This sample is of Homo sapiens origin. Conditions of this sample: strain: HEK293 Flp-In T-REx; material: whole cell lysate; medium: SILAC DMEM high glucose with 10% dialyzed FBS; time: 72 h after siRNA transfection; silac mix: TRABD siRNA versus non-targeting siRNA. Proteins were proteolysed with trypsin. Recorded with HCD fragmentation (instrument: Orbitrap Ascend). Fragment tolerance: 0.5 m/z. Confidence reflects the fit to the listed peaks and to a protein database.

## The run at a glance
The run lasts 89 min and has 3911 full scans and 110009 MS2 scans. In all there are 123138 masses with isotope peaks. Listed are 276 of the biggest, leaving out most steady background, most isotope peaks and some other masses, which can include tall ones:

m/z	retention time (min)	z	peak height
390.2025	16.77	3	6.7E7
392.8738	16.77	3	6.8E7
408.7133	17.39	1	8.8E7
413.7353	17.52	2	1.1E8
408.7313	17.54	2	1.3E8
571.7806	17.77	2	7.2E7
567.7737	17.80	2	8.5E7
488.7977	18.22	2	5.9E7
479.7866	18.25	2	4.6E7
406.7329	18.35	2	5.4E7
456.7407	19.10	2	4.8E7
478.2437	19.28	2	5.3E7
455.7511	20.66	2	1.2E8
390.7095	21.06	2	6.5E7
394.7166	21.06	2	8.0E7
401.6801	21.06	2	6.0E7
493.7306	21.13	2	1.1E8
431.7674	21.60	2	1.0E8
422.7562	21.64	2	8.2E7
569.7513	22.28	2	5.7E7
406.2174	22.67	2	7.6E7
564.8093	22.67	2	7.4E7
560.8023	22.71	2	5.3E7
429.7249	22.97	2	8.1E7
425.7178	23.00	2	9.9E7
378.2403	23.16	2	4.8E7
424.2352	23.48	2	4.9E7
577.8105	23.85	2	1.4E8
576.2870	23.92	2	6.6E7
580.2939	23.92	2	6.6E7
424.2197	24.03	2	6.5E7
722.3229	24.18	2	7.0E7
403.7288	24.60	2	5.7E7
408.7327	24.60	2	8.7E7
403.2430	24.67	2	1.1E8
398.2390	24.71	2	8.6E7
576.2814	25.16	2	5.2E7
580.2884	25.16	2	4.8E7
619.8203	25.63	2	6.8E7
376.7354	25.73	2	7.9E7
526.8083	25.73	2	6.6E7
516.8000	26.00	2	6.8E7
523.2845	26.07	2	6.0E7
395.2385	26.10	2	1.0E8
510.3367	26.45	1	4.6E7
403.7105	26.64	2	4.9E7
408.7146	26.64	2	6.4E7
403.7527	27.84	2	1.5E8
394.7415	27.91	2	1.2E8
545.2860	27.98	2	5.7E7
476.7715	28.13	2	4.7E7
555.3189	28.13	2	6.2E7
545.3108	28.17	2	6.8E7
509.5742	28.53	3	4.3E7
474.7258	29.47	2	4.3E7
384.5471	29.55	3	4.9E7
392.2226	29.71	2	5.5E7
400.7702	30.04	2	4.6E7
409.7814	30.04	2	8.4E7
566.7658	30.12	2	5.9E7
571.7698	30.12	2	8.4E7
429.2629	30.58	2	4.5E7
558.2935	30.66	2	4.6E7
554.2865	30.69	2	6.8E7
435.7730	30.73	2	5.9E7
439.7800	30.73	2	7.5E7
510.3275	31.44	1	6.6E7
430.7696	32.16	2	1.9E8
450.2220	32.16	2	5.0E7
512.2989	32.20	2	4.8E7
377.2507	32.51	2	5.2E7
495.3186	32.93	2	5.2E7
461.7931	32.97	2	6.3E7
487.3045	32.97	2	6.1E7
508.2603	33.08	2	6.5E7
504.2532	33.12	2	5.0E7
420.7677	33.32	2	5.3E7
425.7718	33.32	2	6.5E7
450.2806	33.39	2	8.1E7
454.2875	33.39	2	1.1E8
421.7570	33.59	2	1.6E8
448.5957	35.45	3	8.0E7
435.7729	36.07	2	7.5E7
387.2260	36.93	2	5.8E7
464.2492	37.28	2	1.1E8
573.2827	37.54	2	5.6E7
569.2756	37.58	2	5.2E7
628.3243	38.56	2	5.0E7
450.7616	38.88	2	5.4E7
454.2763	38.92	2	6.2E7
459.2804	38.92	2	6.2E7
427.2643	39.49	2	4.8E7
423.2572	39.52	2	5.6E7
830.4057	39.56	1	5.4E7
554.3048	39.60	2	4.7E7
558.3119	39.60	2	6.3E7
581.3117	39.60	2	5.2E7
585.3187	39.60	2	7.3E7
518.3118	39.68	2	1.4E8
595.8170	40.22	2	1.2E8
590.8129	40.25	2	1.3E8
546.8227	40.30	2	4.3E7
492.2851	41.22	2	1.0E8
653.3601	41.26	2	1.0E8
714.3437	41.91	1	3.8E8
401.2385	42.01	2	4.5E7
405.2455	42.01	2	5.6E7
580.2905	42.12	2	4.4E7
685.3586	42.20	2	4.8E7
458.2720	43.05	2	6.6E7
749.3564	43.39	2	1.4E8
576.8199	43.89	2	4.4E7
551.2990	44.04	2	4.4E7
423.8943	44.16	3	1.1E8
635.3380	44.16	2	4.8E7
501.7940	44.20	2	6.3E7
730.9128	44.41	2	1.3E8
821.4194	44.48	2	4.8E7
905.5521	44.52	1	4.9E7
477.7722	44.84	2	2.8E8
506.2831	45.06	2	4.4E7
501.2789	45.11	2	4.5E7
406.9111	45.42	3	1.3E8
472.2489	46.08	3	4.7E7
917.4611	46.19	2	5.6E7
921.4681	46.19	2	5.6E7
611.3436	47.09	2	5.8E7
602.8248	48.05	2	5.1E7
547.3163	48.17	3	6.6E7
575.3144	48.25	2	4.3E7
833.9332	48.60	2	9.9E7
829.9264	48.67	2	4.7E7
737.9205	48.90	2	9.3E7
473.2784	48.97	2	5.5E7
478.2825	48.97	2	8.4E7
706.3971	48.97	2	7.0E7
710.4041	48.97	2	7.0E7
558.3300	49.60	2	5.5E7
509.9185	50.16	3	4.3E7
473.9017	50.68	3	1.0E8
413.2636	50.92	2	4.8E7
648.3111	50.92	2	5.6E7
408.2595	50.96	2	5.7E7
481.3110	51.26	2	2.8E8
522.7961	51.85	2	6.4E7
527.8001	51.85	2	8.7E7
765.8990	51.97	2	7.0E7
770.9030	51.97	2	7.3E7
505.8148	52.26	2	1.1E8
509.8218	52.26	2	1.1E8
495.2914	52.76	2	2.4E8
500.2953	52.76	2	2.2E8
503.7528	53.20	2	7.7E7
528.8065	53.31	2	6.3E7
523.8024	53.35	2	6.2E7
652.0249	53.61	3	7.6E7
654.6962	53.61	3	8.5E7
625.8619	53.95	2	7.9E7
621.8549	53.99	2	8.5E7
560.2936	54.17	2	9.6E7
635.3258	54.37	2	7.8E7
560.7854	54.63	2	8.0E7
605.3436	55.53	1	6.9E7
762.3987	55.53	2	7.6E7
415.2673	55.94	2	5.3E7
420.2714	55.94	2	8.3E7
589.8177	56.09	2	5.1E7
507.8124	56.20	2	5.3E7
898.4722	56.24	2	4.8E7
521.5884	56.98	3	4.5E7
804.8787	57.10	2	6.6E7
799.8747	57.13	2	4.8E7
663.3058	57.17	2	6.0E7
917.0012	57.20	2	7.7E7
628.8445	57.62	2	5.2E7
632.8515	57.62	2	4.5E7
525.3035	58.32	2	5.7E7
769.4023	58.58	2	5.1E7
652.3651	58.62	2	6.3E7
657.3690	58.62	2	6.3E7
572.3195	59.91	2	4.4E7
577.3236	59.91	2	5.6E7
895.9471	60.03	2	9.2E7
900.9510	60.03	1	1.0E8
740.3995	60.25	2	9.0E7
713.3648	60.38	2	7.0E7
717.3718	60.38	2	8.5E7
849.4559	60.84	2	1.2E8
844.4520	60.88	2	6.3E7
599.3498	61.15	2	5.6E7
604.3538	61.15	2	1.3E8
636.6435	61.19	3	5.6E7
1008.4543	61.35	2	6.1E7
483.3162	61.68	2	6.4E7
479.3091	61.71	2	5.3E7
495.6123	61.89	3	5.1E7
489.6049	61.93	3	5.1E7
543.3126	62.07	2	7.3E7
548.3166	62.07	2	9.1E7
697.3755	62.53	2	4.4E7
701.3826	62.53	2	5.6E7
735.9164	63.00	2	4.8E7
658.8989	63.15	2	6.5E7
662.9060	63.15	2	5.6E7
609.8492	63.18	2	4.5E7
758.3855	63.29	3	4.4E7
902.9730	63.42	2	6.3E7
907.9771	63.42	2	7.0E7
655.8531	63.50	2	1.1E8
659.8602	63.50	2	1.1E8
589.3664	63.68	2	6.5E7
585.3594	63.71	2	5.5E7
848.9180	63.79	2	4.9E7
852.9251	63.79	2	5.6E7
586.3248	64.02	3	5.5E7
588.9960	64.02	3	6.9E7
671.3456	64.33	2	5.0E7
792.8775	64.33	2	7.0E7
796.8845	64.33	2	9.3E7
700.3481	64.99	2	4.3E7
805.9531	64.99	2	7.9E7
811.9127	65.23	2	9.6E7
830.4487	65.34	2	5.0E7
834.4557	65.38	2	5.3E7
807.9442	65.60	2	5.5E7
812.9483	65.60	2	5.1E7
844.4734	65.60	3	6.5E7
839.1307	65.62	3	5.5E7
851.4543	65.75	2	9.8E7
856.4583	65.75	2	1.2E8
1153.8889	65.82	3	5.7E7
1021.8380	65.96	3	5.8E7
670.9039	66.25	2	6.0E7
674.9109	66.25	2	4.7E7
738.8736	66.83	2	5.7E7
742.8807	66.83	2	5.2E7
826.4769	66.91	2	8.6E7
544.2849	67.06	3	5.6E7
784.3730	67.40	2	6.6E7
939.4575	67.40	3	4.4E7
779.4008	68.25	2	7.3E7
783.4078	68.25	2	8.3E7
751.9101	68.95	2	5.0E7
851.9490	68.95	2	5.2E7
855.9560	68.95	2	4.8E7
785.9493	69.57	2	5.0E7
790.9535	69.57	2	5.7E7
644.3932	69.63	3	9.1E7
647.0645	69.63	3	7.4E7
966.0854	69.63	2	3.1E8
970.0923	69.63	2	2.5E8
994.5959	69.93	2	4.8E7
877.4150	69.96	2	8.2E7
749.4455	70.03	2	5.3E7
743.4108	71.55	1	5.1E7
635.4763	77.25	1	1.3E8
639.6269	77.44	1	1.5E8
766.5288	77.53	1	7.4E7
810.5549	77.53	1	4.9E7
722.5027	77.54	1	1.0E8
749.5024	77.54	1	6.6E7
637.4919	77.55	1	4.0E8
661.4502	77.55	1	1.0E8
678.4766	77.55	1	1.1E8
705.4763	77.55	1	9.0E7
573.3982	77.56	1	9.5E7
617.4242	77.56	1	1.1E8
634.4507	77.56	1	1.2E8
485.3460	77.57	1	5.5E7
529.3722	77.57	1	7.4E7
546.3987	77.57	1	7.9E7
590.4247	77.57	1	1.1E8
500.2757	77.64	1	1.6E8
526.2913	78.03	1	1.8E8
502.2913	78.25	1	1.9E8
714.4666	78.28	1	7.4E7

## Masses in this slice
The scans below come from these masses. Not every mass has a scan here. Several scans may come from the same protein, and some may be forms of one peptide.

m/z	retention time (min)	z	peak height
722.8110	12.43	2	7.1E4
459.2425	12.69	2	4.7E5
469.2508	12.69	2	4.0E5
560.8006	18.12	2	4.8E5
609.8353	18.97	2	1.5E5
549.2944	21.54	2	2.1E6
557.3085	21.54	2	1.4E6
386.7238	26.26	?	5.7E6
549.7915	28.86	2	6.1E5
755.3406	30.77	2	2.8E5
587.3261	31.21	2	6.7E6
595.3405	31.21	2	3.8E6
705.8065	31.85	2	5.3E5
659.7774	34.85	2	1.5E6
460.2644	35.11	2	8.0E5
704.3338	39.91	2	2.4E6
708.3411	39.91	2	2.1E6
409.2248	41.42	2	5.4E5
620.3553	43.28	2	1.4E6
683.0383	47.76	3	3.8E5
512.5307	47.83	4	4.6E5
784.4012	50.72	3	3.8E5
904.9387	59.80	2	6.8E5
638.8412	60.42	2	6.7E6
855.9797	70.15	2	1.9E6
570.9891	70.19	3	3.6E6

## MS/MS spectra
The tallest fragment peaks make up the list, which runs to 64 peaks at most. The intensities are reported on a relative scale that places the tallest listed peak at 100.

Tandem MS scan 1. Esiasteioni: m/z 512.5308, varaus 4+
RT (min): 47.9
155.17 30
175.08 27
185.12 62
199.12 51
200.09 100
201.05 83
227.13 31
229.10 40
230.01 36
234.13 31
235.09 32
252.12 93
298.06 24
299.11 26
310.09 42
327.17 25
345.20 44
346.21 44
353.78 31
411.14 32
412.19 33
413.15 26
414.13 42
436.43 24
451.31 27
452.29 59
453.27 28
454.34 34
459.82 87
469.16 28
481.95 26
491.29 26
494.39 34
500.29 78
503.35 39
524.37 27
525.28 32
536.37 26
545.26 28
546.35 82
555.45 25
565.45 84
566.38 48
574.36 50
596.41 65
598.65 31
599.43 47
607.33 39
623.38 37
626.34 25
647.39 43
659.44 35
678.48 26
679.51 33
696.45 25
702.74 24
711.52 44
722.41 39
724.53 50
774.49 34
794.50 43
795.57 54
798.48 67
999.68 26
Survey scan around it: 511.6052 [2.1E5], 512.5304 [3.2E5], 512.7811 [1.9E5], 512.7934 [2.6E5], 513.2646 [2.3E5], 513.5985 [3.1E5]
Ions assigned:
155.17 y1
200.09 a2
299.11 a3
327.17 b3
546.35 y4
599.43 y10++
659.44 y5
724.53 y12++
774.49 y6
999.68 y8
Best hit: NLVTGDHIPTPQDLPQR[Label:13C(6)15N(4)]K[Label:13C(6)15N(2)]
Estimated confidence: confident
Other candidates: none found
Source protein: Alpha-endosulfine (ENSA, O43768)

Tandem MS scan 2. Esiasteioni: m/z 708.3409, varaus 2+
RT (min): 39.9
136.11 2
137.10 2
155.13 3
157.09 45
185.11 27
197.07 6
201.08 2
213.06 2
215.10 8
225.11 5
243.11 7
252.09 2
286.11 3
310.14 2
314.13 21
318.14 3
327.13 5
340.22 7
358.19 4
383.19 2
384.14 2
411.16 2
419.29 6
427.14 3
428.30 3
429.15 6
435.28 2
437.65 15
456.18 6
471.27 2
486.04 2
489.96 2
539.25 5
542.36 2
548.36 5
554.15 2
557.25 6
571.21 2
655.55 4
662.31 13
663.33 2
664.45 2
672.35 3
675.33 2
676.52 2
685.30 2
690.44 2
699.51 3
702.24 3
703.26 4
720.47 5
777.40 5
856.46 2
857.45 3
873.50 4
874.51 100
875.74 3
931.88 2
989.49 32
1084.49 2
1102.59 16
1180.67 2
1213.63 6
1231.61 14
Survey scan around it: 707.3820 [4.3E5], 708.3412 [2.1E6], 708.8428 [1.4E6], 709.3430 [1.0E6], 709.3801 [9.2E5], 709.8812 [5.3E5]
Ions assigned:
136.11 immonium Y
155.13 y1
157.09 a2
185.11 b2
314.13 b3
318.14 y2
419.29 y3
437.65 y7++
542.36 b5
548.36 y4
662.31 y5
663.33 y5 isotope
699.51 p-H2O++
777.40 y6
856.46 y7-H2O
857.45 y7-NH3
874.51 y7
989.49 y8
1084.49 y9-H2O
1102.59 y9
1213.63 y10-H2O
1231.61 y10
Best hit: ALELDPDNETYK[Label:13C(6)15N(2)]
Estimated confidence: confident
Other candidates: none found
Source protein: Small glutamine-rich tetratricopeptide repeat-containing protein alpha (SGTA, O43765)

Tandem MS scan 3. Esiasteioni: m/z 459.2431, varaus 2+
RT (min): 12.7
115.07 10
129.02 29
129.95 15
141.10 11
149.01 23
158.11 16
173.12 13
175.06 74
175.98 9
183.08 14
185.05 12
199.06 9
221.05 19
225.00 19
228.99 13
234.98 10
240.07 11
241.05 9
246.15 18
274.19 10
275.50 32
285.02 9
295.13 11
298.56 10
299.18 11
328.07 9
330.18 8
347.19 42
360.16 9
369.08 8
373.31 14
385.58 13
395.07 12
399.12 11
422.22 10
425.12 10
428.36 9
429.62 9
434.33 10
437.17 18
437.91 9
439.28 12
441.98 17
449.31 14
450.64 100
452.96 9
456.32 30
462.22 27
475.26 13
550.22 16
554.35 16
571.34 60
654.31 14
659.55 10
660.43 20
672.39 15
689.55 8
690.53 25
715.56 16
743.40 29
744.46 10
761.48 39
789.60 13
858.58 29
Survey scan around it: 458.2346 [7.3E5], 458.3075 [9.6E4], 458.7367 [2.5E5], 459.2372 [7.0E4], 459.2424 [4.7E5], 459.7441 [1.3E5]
Ions assigned:
158.11 y1-NH3
175.06 y1
246.15 y2
330.18 y3-NH3
347.19 y3
439.28 b4-NH3
450.64 p-H2O++
456.32 b4
462.22 y4
571.34 b5
654.31 b6-H2O
672.39 b6
690.53 y6
743.40 b7
744.46 b7 isotope
761.48 y7
Best hit: RALDDTAR
Estimated confidence: confident
Other candidates: none found
Source protein: Lamin-B1 (LMNB1, P20700)

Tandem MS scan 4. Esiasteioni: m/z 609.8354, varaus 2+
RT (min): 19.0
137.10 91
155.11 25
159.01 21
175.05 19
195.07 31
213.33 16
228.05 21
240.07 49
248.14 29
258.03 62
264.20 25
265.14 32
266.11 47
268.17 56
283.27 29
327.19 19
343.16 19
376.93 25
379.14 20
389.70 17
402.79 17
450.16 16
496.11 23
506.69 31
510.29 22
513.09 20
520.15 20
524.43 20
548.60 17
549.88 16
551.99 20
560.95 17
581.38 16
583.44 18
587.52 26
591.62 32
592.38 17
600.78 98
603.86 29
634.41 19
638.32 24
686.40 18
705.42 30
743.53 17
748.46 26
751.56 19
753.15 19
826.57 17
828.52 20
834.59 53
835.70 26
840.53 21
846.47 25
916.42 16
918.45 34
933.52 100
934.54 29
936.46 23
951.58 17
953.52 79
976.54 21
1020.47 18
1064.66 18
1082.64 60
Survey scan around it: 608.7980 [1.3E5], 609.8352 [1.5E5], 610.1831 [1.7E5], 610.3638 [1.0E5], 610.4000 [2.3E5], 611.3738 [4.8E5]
Ions assigned:
137.10 y1-H2O
155.11 y1
248.14 b2-H2O
266.11 b2
268.17 y2
450.16 b4-H2O
581.38 b5
600.78 p-H2O++
638.32 y6
751.56 y7
933.52 b9-H2O
934.54 b9-H2O isotope
936.46 y9-NH3
951.58 b9
953.52 y9
1082.64 y10
Best hit: K[Label:13C(6)15N(2)]ESDLNGAQIK[Label:13C(6)15N(2)]
Estimated confidence: confident
Other candidates: none found
Source protein: Lamin-B1 (LMNB1, P20700)

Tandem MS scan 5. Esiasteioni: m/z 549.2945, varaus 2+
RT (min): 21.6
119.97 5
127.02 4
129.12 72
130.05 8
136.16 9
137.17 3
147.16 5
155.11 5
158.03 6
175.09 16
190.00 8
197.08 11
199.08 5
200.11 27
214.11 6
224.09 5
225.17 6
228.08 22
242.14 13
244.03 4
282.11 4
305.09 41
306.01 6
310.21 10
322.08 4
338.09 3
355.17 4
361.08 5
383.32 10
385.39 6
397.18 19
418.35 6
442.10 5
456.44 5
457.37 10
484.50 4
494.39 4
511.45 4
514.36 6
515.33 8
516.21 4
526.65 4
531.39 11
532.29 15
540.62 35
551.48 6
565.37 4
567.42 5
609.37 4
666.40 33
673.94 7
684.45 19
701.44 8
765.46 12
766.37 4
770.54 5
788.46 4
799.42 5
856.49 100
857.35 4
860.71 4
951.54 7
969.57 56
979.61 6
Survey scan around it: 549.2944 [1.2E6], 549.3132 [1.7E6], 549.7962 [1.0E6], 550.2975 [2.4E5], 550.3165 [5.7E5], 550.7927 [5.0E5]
Ions assigned:
129.12 y1-H2O
136.16 immonium Y
147.16 y1
225.17 b2-NH3
242.14 b2
310.21 y2
397.18 y3 or b4-NH3
515.33 b5
540.62 p-H2O++
565.37 y5-H2O
666.40 y6-H2O
684.45 y6
701.44 b7
770.54 b8-H2O
788.46 b8
799.42 y7
856.49 y8
857.35 y8 isotope
969.57 y9
Best hit: KIGDTSVSYK
Estimated confidence: confident
Other candidates: none found
Source protein: Lamin-B1 (LMNB1, P20700)

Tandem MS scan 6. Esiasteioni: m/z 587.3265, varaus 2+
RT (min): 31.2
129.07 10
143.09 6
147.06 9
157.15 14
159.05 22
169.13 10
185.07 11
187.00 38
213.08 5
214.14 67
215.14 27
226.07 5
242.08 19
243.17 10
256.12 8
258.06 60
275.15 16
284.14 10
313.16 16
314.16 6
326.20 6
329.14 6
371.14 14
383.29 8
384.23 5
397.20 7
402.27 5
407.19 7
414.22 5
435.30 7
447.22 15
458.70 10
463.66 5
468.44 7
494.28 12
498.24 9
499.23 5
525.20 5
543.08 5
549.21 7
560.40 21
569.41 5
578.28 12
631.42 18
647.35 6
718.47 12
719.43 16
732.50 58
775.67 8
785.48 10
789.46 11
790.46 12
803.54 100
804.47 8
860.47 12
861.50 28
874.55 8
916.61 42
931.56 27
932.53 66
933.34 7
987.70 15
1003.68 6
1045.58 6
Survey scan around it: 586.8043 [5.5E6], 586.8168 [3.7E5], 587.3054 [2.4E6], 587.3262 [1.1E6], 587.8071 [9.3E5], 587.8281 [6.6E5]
Ions assigned:
129.07 y1-H2O
147.06 y1
159.05 a2
169.13 b2-H2O
187.00 b2
258.06 b3
275.15 y2
371.14 b4
402.27 y8++
414.22 a5
447.22 y4
494.28 y10++
525.20 b6-H2O
560.40 y5
578.28 p-H2O++
631.42 y6
732.50 y7
785.48 y8-H2O
803.54 y8
804.47 y8 isotope
916.61 y9
987.70 y10
Best hit: DAALATALGDKK
Estimated confidence: confident
Other candidates: none found
Source protein: Lamin-B1 (LMNB1, P20700)

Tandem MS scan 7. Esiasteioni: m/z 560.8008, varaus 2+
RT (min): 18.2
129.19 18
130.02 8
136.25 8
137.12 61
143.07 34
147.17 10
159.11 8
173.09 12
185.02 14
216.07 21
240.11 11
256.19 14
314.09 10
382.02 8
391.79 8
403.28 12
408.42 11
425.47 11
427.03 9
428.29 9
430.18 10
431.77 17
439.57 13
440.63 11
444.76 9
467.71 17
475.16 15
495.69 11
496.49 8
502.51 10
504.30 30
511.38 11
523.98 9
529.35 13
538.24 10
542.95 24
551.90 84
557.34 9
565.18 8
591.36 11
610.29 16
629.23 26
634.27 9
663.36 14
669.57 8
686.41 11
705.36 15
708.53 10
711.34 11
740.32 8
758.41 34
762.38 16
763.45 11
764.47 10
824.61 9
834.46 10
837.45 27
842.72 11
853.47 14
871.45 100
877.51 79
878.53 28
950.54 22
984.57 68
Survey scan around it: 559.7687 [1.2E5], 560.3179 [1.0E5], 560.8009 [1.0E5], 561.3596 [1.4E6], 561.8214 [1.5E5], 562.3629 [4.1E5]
Ions assigned:
185.02 y1
314.09 y2
551.90 p-H2O++
629.23 y5
740.32 y6-H2O
758.41 y6
853.47 y7-H2O
871.45 y7
984.57 y8
Best hit: K[Label:13C(6)15N(2)]LLEGEEER[Label:13C(6)15N(4)]
Estimated confidence: confident
Other candidates: none found
Source protein: Lamin-B1 (LMNB1, P20700) (or a close relative)

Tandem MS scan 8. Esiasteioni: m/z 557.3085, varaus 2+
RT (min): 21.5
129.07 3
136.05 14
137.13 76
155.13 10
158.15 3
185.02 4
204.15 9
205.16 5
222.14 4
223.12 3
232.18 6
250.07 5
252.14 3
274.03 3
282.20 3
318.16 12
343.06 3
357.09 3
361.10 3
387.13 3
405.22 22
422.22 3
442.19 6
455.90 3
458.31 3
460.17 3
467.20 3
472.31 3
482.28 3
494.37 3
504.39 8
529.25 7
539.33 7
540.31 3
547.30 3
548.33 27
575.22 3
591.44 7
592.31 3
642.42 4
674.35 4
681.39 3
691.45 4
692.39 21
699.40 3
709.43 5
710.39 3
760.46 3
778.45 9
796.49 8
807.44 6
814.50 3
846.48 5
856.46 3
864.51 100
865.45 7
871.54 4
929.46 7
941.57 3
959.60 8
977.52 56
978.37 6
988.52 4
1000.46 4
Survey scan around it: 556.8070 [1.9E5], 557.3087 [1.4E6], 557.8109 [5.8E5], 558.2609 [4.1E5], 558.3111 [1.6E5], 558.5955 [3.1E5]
Ions assigned:
136.05 immonium Y
137.13 y1-H2O
155.13 y1
222.14 a2
232.18 b2-H2O
318.16 y2
405.22 y3 or b4-NH3
422.22 b4
504.39 y4
548.33 p-H2O++
591.44 y5
674.35 y6-H2O
681.39 a7
691.45 b7-H2O
692.39 y6
709.43 b7
710.39 b7 isotope
778.45 b8-H2O
796.49 b8
807.44 y7
846.48 y8-H2O
864.51 y8
865.45 y8 isotope
941.57 b9-H2O
977.52 y9
978.37 y9 isotope
Best hit: K[Label:13C(6)15N(2)]IGDTSVSYK[Label:13C(6)15N(2)]
Estimated confidence: confident
Other candidates: none found
Source protein: Lamin-B1 (LMNB1, P20700)

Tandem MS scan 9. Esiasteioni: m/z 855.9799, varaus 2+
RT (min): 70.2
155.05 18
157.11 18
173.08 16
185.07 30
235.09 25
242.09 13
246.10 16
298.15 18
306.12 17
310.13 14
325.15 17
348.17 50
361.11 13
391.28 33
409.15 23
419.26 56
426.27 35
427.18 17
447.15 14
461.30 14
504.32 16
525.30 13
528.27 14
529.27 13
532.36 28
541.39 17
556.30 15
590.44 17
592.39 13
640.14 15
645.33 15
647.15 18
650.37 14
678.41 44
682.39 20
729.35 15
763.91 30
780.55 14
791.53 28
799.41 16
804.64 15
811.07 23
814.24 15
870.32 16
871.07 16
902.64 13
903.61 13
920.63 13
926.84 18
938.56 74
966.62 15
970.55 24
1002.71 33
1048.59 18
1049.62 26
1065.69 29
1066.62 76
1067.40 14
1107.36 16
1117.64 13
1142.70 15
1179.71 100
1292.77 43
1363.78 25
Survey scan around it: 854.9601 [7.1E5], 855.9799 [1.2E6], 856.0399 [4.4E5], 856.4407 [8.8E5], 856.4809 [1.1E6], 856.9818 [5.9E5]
Ions assigned:
157.11 a2
185.07 y1 or b2
298.15 y2
348.17 b3
391.28 a4
419.26 b4
426.27 y3
504.32 a5
532.36 b5
541.39 y4
590.44 y9++
645.33 b6
647.15 y10++
678.41 y5
682.39 y11++
763.91 y12++ or b13++
791.53 y6
799.41 y13++
902.64 b8-H2O
920.63 b8
938.56 y7
1048.59 y8-H2O
1066.62 y8
1142.70 a10
1179.71 y9
1292.77 y10
1363.78 y11
Best hit: LAYAIIQFLHDQLR[Label:13C(6)15N(4)]
Estimated confidence: confident
Other candidates: none found
Source protein: Small glutamine-rich tetratricopeptide repeat-containing protein alpha (SGTA, O43765)

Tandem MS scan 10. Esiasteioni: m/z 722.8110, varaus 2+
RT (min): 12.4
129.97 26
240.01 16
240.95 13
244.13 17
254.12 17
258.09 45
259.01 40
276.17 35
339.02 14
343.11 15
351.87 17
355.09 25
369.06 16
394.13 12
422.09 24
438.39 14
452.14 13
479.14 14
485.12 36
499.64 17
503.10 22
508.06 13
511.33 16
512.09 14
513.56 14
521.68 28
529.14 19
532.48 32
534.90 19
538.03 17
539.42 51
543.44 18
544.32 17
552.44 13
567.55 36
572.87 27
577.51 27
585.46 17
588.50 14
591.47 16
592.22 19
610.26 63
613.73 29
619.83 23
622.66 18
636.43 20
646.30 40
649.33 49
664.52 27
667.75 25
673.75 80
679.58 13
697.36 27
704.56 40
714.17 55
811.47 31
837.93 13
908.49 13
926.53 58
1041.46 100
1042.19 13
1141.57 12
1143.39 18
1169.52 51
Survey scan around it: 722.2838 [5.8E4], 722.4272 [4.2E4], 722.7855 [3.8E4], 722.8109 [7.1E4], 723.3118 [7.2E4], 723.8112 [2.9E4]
Ions assigned:
254.12 b2
258.09 y2-H2O
276.17 y2
355.09 b3
452.14 b4
511.33 a5
539.42 b5
585.46 b11++
610.26 b6
649.33 b12++
679.58 y12++
697.36 b7
714.17 p-H2O++
811.47 b8
908.49 b9-H2O
926.53 b9
1041.46 b10
1141.57 a11
1169.52 b11
Best hit: SR[Label:13C(6)15N(4)]TPSASNDDQQE
Estimated confidence: confident
Other candidates: none found
Source protein: Small glutamine-rich tetratricopeptide repeat-containing protein alpha (SGTA, O43765)

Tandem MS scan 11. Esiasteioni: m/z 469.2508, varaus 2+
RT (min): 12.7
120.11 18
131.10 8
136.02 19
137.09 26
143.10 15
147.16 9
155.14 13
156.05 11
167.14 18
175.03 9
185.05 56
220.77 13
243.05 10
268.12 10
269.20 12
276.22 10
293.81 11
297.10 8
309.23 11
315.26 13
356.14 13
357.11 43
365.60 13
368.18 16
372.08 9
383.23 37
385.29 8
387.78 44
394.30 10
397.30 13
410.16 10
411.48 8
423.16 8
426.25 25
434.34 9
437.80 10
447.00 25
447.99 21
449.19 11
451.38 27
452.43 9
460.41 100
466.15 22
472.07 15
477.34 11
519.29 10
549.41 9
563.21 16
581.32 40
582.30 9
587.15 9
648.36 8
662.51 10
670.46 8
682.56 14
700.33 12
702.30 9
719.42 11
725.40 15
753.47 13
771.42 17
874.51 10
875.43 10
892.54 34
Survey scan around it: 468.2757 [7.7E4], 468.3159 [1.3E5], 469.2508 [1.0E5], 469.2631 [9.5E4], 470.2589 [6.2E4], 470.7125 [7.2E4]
Ions assigned:
167.14 y1-H2O
185.05 y1
357.11 y3
460.41 p-H2O++
466.15 b4
472.07 y4
563.21 b5-H2O
581.32 b5
582.30 b5 isotope
587.15 y5
700.33 y6
771.42 y7
Best hit: R[Label:13C(6)15N(4)]ALDDTAR[Label:13C(6)15N(4)]
Estimated confidence: confident
Other candidates: none found
Source protein: Lamin-B1 (LMNB1, P20700)

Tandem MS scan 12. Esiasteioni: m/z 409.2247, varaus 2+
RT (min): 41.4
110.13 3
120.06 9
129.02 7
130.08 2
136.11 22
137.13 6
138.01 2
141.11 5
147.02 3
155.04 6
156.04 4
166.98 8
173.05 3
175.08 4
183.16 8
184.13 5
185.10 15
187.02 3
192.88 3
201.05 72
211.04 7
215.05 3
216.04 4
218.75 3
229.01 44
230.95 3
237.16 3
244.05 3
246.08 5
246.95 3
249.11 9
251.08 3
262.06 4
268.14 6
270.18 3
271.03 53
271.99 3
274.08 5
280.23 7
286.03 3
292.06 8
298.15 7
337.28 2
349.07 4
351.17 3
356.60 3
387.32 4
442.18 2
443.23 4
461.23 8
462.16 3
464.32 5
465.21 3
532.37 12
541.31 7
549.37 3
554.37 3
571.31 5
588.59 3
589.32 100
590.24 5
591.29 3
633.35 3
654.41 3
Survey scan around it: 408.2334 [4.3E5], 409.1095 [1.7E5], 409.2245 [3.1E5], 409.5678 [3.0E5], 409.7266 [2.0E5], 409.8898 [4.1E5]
Ions assigned:
136.11 immonium Y
185.10 y1
201.05 a2
211.04 b2-H2O
229.01 b2
268.14 b3-H2O
286.03 b3
298.15 y2
443.23 y3-H2O
461.23 y3
462.16 y3 isotope
532.37 y4
589.32 y5
590.24 y5 isotope
633.35 b6
Best hit: DLGAYLR[Label:13C(6)15N(4)]
Estimated confidence: confident
Other candidates: none found
Source protein: Ubiquinol-cytochrome c reductase complex assembly factor 2 (UQCC2, Q9BRT2)

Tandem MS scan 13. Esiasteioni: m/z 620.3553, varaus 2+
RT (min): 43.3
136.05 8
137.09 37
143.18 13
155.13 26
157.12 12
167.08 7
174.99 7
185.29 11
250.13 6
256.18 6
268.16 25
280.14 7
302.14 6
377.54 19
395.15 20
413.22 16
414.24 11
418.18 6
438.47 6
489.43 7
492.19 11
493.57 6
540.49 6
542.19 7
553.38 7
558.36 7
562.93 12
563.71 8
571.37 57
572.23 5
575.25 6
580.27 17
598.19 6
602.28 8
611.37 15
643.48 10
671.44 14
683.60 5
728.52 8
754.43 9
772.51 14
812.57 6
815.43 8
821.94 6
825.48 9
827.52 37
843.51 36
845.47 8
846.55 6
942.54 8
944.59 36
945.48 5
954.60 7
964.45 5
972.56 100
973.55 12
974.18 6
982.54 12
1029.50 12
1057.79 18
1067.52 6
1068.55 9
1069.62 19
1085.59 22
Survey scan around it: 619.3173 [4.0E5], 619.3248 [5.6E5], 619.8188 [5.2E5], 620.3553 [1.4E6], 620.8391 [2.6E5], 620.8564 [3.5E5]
Ions assigned:
136.05 immonium Y
137.09 y1-H2O
155.13 y1
250.13 y2-H2O
268.16 y2
280.14 b2
395.15 b3
558.36 b4
611.37 p-H2O++
671.44 b5
754.43 b6-H2O
772.51 b6
825.48 b7-H2O
827.52 y7-H2O
843.51 b7
845.47 y7
942.54 y8-H2O
954.60 b8-H2O
972.56 b8
973.55 b8 isotope
1067.52 b9-H2O
1068.55 b9-NH3
1085.59 b9
Best hit: R[Label:13C(6)15N(4)]LDYITAEIK[Label:13C(6)15N(2)]
Estimated confidence: confident
Other candidates: none found
Source protein: Prefoldin subunit 6 (PFDN6, O15212)

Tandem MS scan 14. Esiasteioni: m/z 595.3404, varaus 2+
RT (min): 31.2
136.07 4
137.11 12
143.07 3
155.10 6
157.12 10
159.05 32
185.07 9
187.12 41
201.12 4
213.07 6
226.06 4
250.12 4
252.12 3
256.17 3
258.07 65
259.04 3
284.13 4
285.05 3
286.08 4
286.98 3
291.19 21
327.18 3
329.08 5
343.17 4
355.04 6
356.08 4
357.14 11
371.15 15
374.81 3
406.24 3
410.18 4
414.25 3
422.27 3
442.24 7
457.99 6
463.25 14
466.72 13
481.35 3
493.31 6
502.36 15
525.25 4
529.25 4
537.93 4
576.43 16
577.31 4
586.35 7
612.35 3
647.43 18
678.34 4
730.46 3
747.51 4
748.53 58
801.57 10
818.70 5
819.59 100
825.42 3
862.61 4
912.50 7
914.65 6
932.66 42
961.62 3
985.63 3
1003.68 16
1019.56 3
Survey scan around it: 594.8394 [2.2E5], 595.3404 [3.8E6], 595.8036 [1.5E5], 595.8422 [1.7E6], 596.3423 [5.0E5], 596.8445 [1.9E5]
Relative to scan 6, this peptide measures about 16.03 Da heavier. Shared peaks include that scan's b2, b3 and b4. Shifted by that mass: scan 6's y2 to 291.19, y4 to 463.25, y5 to 576.43, y6 to 647.43, y7 to 748.53.
Ions assigned:
137.11 y1-H2O
155.10 y1
159.05 a2
187.12 b2
258.07 b3
291.19 y2
343.17 a4
371.15 b4
406.24 y3
414.25 a5
442.24 b5
463.25 y4
466.72 y9++
502.36 y10++
525.25 b6-H2O
576.43 y5
577.31 y5 isotope
647.43 y6
730.46 y7-H2O
748.53 y7
801.57 y8-H2O
819.59 y8
914.65 y9-H2O
932.66 y9
985.63 y10-H2O
1003.68 y10
Best hit: DAALATALGDK[Label:13C(6)15N(2)]K[Label:13C(6)15N(2)]
Estimated confidence: confident
Other candidates: none found
Source protein: Lamin-B1 (LMNB1, P20700)

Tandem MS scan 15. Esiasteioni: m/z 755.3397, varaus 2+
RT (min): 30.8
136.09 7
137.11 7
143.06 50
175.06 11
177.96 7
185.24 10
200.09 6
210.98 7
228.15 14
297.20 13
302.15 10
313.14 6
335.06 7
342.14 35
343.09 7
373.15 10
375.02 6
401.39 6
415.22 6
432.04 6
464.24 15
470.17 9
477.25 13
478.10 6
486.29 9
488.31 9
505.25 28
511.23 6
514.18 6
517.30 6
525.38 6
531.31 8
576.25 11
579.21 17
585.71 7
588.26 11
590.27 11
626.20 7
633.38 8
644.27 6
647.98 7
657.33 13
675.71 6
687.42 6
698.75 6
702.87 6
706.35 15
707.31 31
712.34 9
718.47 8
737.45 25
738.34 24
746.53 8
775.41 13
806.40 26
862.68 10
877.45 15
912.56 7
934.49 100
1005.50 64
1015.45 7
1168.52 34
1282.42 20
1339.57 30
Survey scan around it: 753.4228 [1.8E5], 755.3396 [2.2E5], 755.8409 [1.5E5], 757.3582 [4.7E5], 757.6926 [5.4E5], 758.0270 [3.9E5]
Ions assigned:
136.09 immonium Y
143.06 a1
175.06 y1
200.09 a2
228.15 b2
342.14 b3
464.24 y3
477.25 a4
488.31 b4-NH3
505.25 b4
576.25 b5
579.21 y4
633.38 b6
687.42 b7-NH3
707.31 y5
746.53 p-H2O++
775.41 a8
806.40 y6
877.45 y7
934.49 y8
1005.50 y9
1168.52 y10
1282.42 y11
1339.57 y12
Best hit: [Carbamidomethyl]-LGNYAGAVQDC[Carbamidomethyl]ER
Estimated confidence: likely
Other candidates: none found
Source protein: Small glutamine-rich tetratricopeptide repeat-containing protein alpha (SGTA, O43765), if the peptide is right

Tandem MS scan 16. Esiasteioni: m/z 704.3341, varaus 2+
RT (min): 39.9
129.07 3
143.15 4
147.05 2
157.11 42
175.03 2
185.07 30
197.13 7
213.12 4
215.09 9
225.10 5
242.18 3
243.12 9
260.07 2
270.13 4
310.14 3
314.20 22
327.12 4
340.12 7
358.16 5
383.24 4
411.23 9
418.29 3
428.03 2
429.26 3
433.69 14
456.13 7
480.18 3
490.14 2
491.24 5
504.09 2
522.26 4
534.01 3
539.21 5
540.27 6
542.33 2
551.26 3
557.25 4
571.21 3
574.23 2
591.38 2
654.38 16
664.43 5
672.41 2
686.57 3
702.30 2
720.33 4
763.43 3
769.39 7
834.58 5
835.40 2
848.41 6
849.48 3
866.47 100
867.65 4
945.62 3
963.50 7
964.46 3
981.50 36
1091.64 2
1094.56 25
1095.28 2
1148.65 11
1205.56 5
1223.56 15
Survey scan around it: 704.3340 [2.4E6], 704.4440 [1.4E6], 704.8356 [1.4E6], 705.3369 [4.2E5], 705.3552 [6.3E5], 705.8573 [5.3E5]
Relative to scan 2, the neutral mass is about 8.01 Da lighter. Recurring here: that scan's b2, b3 and b5. Shifted by that mass: that scan's y1 to 147.05, y2 to 310.14, y3 to 411.23, y4 to 540.27, y5 to 654.38.
Ions assigned:
129.07 y1-H2O
147.05 y1
157.11 a2
185.07 b2
310.14 y2
314.20 b3
411.23 y3
433.69 y7++
491.24 y8++
522.26 y4-H2O
540.27 y4
542.33 b5
654.38 y5
769.39 y6
848.41 y7-H2O
866.47 y7
867.65 y7 isotope
963.50 y8-H2O
981.50 y8
1094.56 y9
1205.56 y10-H2O
1223.56 y10
Best hit: ALELDPDNETYK
Estimated confidence: confident
Other candidates: none found
Source protein: Small glutamine-rich tetratricopeptide repeat-containing protein alpha (SGTA, O43765)

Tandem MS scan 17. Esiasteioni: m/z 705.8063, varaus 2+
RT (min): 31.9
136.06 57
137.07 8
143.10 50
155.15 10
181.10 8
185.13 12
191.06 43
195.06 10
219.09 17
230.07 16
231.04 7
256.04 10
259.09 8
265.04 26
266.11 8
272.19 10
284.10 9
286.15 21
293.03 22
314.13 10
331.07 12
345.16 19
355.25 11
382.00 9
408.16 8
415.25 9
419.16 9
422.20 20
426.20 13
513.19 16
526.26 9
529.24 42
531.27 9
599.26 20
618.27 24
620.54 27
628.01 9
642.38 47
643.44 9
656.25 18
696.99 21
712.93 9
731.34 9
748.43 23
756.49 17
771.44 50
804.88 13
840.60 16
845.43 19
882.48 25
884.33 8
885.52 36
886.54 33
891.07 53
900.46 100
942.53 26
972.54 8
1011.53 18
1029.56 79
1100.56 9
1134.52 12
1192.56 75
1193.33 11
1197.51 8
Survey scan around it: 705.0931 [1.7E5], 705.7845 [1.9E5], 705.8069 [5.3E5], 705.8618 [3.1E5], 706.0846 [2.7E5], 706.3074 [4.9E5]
Ions assigned:
136.06 immonium Y
185.13 y1
191.06 a2
219.09 b2
286.15 y2
415.25 y3
529.24 y4
642.38 y5
643.44 y5 isotope
696.99 p-H2O++
771.44 y6
882.48 b7 or y7-H2O
900.46 y7
1011.53 y8-H2O
1029.56 y8
1192.56 y9
Best hit: SMYEEEINETR[Label:13C(6)15N(4)]
Estimated confidence: confident
Other candidates: none found
Source protein: Lamin-B1 (LMNB1, P20700)

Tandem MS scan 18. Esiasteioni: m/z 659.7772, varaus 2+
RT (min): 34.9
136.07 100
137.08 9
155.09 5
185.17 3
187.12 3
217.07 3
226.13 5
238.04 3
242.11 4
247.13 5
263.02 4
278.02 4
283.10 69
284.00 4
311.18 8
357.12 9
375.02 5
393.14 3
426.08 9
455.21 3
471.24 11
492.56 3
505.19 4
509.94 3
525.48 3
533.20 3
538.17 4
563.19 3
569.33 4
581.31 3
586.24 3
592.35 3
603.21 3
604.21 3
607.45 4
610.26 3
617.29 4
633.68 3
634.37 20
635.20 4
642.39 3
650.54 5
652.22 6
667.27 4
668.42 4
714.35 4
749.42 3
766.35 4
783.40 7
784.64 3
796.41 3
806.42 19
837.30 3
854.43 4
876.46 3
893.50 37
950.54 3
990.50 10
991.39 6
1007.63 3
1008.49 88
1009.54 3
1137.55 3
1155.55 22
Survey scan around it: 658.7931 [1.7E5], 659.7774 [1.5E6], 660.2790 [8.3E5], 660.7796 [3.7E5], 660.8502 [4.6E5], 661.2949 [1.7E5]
Ions assigned:
155.09 y1
226.13 y2
283.10 a2
311.18 b2
357.12 y3
426.08 b3
471.24 y4
617.29 y5-NH3
634.37 y5
635.20 y5 isotope
667.27 b6-H2O
749.42 y6
806.42 y7
876.46 y8-NH3
893.50 y8
990.50 y9-H2O
1008.49 y9
1009.54 y9 isotope
1137.55 y10-H2O
1155.55 y10
Best hit: YFDSGDYNMAK[Label:13C(6)15N(2)]
Estimated confidence: confident
Other candidates: none found
Source protein: Alpha-endosulfine (ENSA, O43768) (or a close relative)

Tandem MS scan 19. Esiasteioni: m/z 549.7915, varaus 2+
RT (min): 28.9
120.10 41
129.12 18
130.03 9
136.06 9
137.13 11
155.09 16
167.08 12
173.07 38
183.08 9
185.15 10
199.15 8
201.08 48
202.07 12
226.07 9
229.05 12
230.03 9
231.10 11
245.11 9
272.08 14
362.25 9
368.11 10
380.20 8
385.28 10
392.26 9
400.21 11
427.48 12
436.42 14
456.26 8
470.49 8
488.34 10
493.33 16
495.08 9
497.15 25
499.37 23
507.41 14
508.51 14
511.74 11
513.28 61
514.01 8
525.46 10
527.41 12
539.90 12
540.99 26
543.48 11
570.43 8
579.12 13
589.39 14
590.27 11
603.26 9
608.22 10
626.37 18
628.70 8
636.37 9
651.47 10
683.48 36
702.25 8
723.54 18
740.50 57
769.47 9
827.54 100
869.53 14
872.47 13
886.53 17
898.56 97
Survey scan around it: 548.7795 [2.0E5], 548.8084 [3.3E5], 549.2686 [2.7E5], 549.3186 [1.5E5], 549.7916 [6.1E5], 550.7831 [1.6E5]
Ions assigned:
173.07 a2
183.08 b2-H2O
185.15 y1
201.08 b2
272.08 b3
456.26 y4
513.28 y5
540.99 p-H2O++
626.37 y6
683.48 y7
740.50 y8
827.54 y9
898.56 y10
Best hit: AEASGGLGGLTR[Label:13C(6)15N(4)]
Estimated confidence: confident
Other candidates: none found
Source protein: Threonine--tRNA ligase, mitochondrial (TARS2, Q9BW92)

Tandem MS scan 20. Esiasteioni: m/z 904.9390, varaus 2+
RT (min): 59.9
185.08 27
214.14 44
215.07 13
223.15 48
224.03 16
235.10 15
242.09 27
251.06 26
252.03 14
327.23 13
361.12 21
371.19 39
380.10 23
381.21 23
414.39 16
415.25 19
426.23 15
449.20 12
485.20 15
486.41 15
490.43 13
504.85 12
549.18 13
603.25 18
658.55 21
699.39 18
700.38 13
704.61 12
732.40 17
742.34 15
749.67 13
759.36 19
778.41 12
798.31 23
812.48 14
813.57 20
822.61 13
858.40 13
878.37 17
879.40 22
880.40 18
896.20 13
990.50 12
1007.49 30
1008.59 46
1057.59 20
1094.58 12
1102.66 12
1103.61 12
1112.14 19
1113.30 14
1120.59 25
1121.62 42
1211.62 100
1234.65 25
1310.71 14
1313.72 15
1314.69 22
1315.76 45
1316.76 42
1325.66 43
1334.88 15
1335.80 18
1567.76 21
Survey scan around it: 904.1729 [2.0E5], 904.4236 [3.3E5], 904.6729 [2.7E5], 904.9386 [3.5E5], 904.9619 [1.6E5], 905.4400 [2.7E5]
Ions assigned:
214.14 a2
242.09 b2
371.19 b3
449.20 y3
742.34 y5-NH3
759.36 y5
858.40 y6
896.20 p-H2O++
1211.62 y10
1325.66 y11
1567.76 y13
Best hit: [Carbamidomethyl]-AIELNPANAVYFC[Carbamidomethyl]NR
Estimated confidence: likely
Other candidates: none found
Source protein: Small glutamine-rich tetratricopeptide repeat-containing protein alpha (SGTA, O43765), if the peptide is right

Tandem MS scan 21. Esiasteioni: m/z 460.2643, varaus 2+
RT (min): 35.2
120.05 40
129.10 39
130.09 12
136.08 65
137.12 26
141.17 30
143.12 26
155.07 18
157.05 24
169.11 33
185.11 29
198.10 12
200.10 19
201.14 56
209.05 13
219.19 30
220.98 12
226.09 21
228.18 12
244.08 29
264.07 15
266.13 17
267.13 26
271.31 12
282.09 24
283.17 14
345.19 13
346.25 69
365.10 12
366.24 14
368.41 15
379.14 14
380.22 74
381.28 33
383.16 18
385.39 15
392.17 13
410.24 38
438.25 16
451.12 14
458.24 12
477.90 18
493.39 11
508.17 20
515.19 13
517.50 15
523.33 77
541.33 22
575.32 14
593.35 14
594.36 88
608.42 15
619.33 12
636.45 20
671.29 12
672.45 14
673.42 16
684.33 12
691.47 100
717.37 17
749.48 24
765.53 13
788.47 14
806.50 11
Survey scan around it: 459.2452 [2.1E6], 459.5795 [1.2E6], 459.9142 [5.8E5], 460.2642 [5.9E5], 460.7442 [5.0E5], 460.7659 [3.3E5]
Ions assigned:
155.07 b2-H2O
185.11 y1
226.09 b3-H2O
244.08 b3
264.07 y2-H2O
282.09 y2
345.19 b4
379.14 y3
451.12 p-H2O++
523.33 b6-H2O
541.33 b6
575.32 y5
717.37 b8-H2O
Best hit: ATATPVPPR[Label:13C(6)15N(4)]
Estimated confidence: confident
Other candidates: none found
Source protein: Lamin-B1 (LMNB1, P20700)

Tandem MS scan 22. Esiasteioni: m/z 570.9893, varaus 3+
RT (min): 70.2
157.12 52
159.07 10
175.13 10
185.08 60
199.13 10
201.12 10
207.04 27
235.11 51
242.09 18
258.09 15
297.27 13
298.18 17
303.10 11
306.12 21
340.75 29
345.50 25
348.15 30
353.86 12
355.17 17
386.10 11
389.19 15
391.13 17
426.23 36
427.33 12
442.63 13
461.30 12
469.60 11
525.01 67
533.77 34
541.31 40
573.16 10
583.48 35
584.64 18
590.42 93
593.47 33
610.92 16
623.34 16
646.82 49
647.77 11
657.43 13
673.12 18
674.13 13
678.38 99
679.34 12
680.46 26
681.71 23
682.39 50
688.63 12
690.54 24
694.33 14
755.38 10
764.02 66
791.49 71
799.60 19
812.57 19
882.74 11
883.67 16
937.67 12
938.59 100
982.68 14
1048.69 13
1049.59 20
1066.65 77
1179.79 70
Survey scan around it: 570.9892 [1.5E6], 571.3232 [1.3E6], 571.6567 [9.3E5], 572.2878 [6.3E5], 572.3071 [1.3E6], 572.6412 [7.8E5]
The same neutral mass as scan 9, at another charge and at about the same time. Recurring here: that scan's y6, y7, y8, y9, y9++, y10++, y11++ and y13++.
Ions assigned:
157.12 a2
185.08 y1 or b2
298.18 y2
348.15 b3
426.23 y3
427.33 y3 isotope
533.77 y8++
541.31 y4
590.42 y9++
646.82 y10++
678.38 y5
679.34 y5 isotope
682.39 y11++
764.02 y12++ or b13++
791.49 y6
799.60 y13++
938.59 y7
1066.65 y8
1179.79 y9
Best hit: LAYAIIQFLHDQLR[Label:13C(6)15N(4)]
Estimated confidence: confident
Other candidates: none found
Source protein: Small glutamine-rich tetratricopeptide repeat-containing protein alpha (SGTA, O43765)

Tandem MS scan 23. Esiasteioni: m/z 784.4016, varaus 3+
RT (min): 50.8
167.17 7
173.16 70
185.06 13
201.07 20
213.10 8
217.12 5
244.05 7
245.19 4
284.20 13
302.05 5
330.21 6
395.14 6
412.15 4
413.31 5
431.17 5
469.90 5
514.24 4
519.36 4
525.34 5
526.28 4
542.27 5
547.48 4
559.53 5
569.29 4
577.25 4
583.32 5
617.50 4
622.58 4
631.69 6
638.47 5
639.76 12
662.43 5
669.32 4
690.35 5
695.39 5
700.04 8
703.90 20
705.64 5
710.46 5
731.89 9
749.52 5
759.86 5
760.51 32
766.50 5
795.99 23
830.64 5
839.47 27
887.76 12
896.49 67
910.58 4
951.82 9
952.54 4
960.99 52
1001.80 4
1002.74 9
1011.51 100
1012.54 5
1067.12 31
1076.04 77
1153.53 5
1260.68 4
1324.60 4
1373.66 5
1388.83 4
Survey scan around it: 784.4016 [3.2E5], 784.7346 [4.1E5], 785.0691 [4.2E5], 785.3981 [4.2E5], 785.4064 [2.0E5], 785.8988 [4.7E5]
Ions assigned:
167.17 y1-H2O
173.16 a2
185.06 y1
201.07 b2
284.20 y2
330.21 b3
395.14 y3-H2O
431.17 b4
519.36 y8++
583.32 y9++
639.76 y10++
690.35 y5-H2O
703.90 y11++
760.51 y12++
795.99 y13++
839.47 y14++
887.76 y15-H2O++ or y15-NH3++
896.49 y15++
951.82 y16-H2O++
960.99 y16++
1002.74 y17-H2O++
1011.51 y17++
1067.12 y18-H2O++
1076.04 y18++
1260.68 y10-H2O
Best hit: SLETENSALQLQVTER[Label:13C(6)15N(4)]EEVR[Label:13C(6)15N(4)]
Estimated confidence: confident
Other candidates: none found
Source protein: Lamin-B1 (LMNB1, P20700)

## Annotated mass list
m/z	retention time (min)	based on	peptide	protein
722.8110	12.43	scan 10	SR[Label:13C(6)15N(4)]TPSASNDDQQE	SGTA
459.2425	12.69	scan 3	RALDDTAR	LMNB1
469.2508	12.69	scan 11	R[Label:13C(6)15N(4)]ALDDTAR[Label:13C(6)15N(4)]	LMNB1
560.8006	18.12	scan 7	K[Label:13C(6)15N(2)]LLEGEEER[Label:13C(6)15N(4)]	LMNB1 (or a close relative)
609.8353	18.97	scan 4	K[Label:13C(6)15N(2)]ESDLNGAQIK[Label:13C(6)15N(2)]	LMNB1
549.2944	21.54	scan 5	KIGDTSVSYK	LMNB1
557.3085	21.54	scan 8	K[Label:13C(6)15N(2)]IGDTSVSYK[Label:13C(6)15N(2)]	LMNB1
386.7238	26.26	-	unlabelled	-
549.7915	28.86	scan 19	AEASGGLGGLTR[Label:13C(6)15N(4)]	TARS2
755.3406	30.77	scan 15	[Carbamidomethyl]-LGNYAGAVQDC[Carbamidomethyl]ER (uncertain)	SGTA, if the peptide is right
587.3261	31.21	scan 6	DAALATALGDKK	LMNB1
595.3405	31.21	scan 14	DAALATALGDK[Label:13C(6)15N(2)]K[Label:13C(6)15N(2)]	LMNB1
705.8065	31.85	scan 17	SMYEEEINETR[Label:13C(6)15N(4)]	LMNB1
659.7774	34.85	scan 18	YFDSGDYNMAK[Label:13C(6)15N(2)]	ENSA (or a close relative)
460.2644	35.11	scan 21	ATATPVPPR[Label:13C(6)15N(4)]	LMNB1
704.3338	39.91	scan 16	ALELDPDNETYK	SGTA
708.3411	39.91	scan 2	ALELDPDNETYK[Label:13C(6)15N(2)]	SGTA
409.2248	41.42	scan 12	DLGAYLR[Label:13C(6)15N(4)]	UQCC2
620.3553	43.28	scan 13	R[Label:13C(6)15N(4)]LDYITAEIK[Label:13C(6)15N(2)]	PFDN6
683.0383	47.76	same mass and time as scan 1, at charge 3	NLVTGDHIPTPQDLPQR[Label:13C(6)15N(4)]K[Label:13C(6)15N(2)]	ENSA
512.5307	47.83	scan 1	NLVTGDHIPTPQDLPQR[Label:13C(6)15N(4)]K[Label:13C(6)15N(2)]	ENSA
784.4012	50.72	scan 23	SLETENSALQLQVTER[Label:13C(6)15N(4)]EEVR[Label:13C(6)15N(4)]	LMNB1
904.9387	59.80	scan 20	[Carbamidomethyl]-AIELNPANAVYFC[Carbamidomethyl]NR (uncertain)	SGTA, if the peptide is right
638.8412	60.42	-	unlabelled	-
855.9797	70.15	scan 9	LAYAIIQFLHDQLR[Label:13C(6)15N(4)]	SGTA
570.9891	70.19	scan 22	LAYAIIQFLHDQLR[Label:13C(6)15N(4)]	SGTA

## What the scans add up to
- Scans 1 and 18: 2 peptides of Alpha-endosulfine (ENSA, O43768). These scans cover residues 64-74 and 90-107 of its 121 residues. 1 of the peptides could also come from a close relative.
- Scans 2, 9, 10, 16 and 22: 3 peptides of Small glutamine-rich tetratricopeptide repeat-containing protein alpha (SGTA, O43765). These scans cover residues 7-20, 185-196 and 301-313 of its 313 residues. Scans 15 and 20 may belong here too.
- Scans 3, 4, 5, 6, 7, 8, 11, 14, 17, 21 and 23: 8 peptides of Lamin-B1 (LMNB1, P20700). These scans cover residues 2-10, 52-71, 91-98, 124-134, 146-157, 210-220, 379-387 and 474-483 of its 586 residues. 1 of the peptides could also come from a close relative.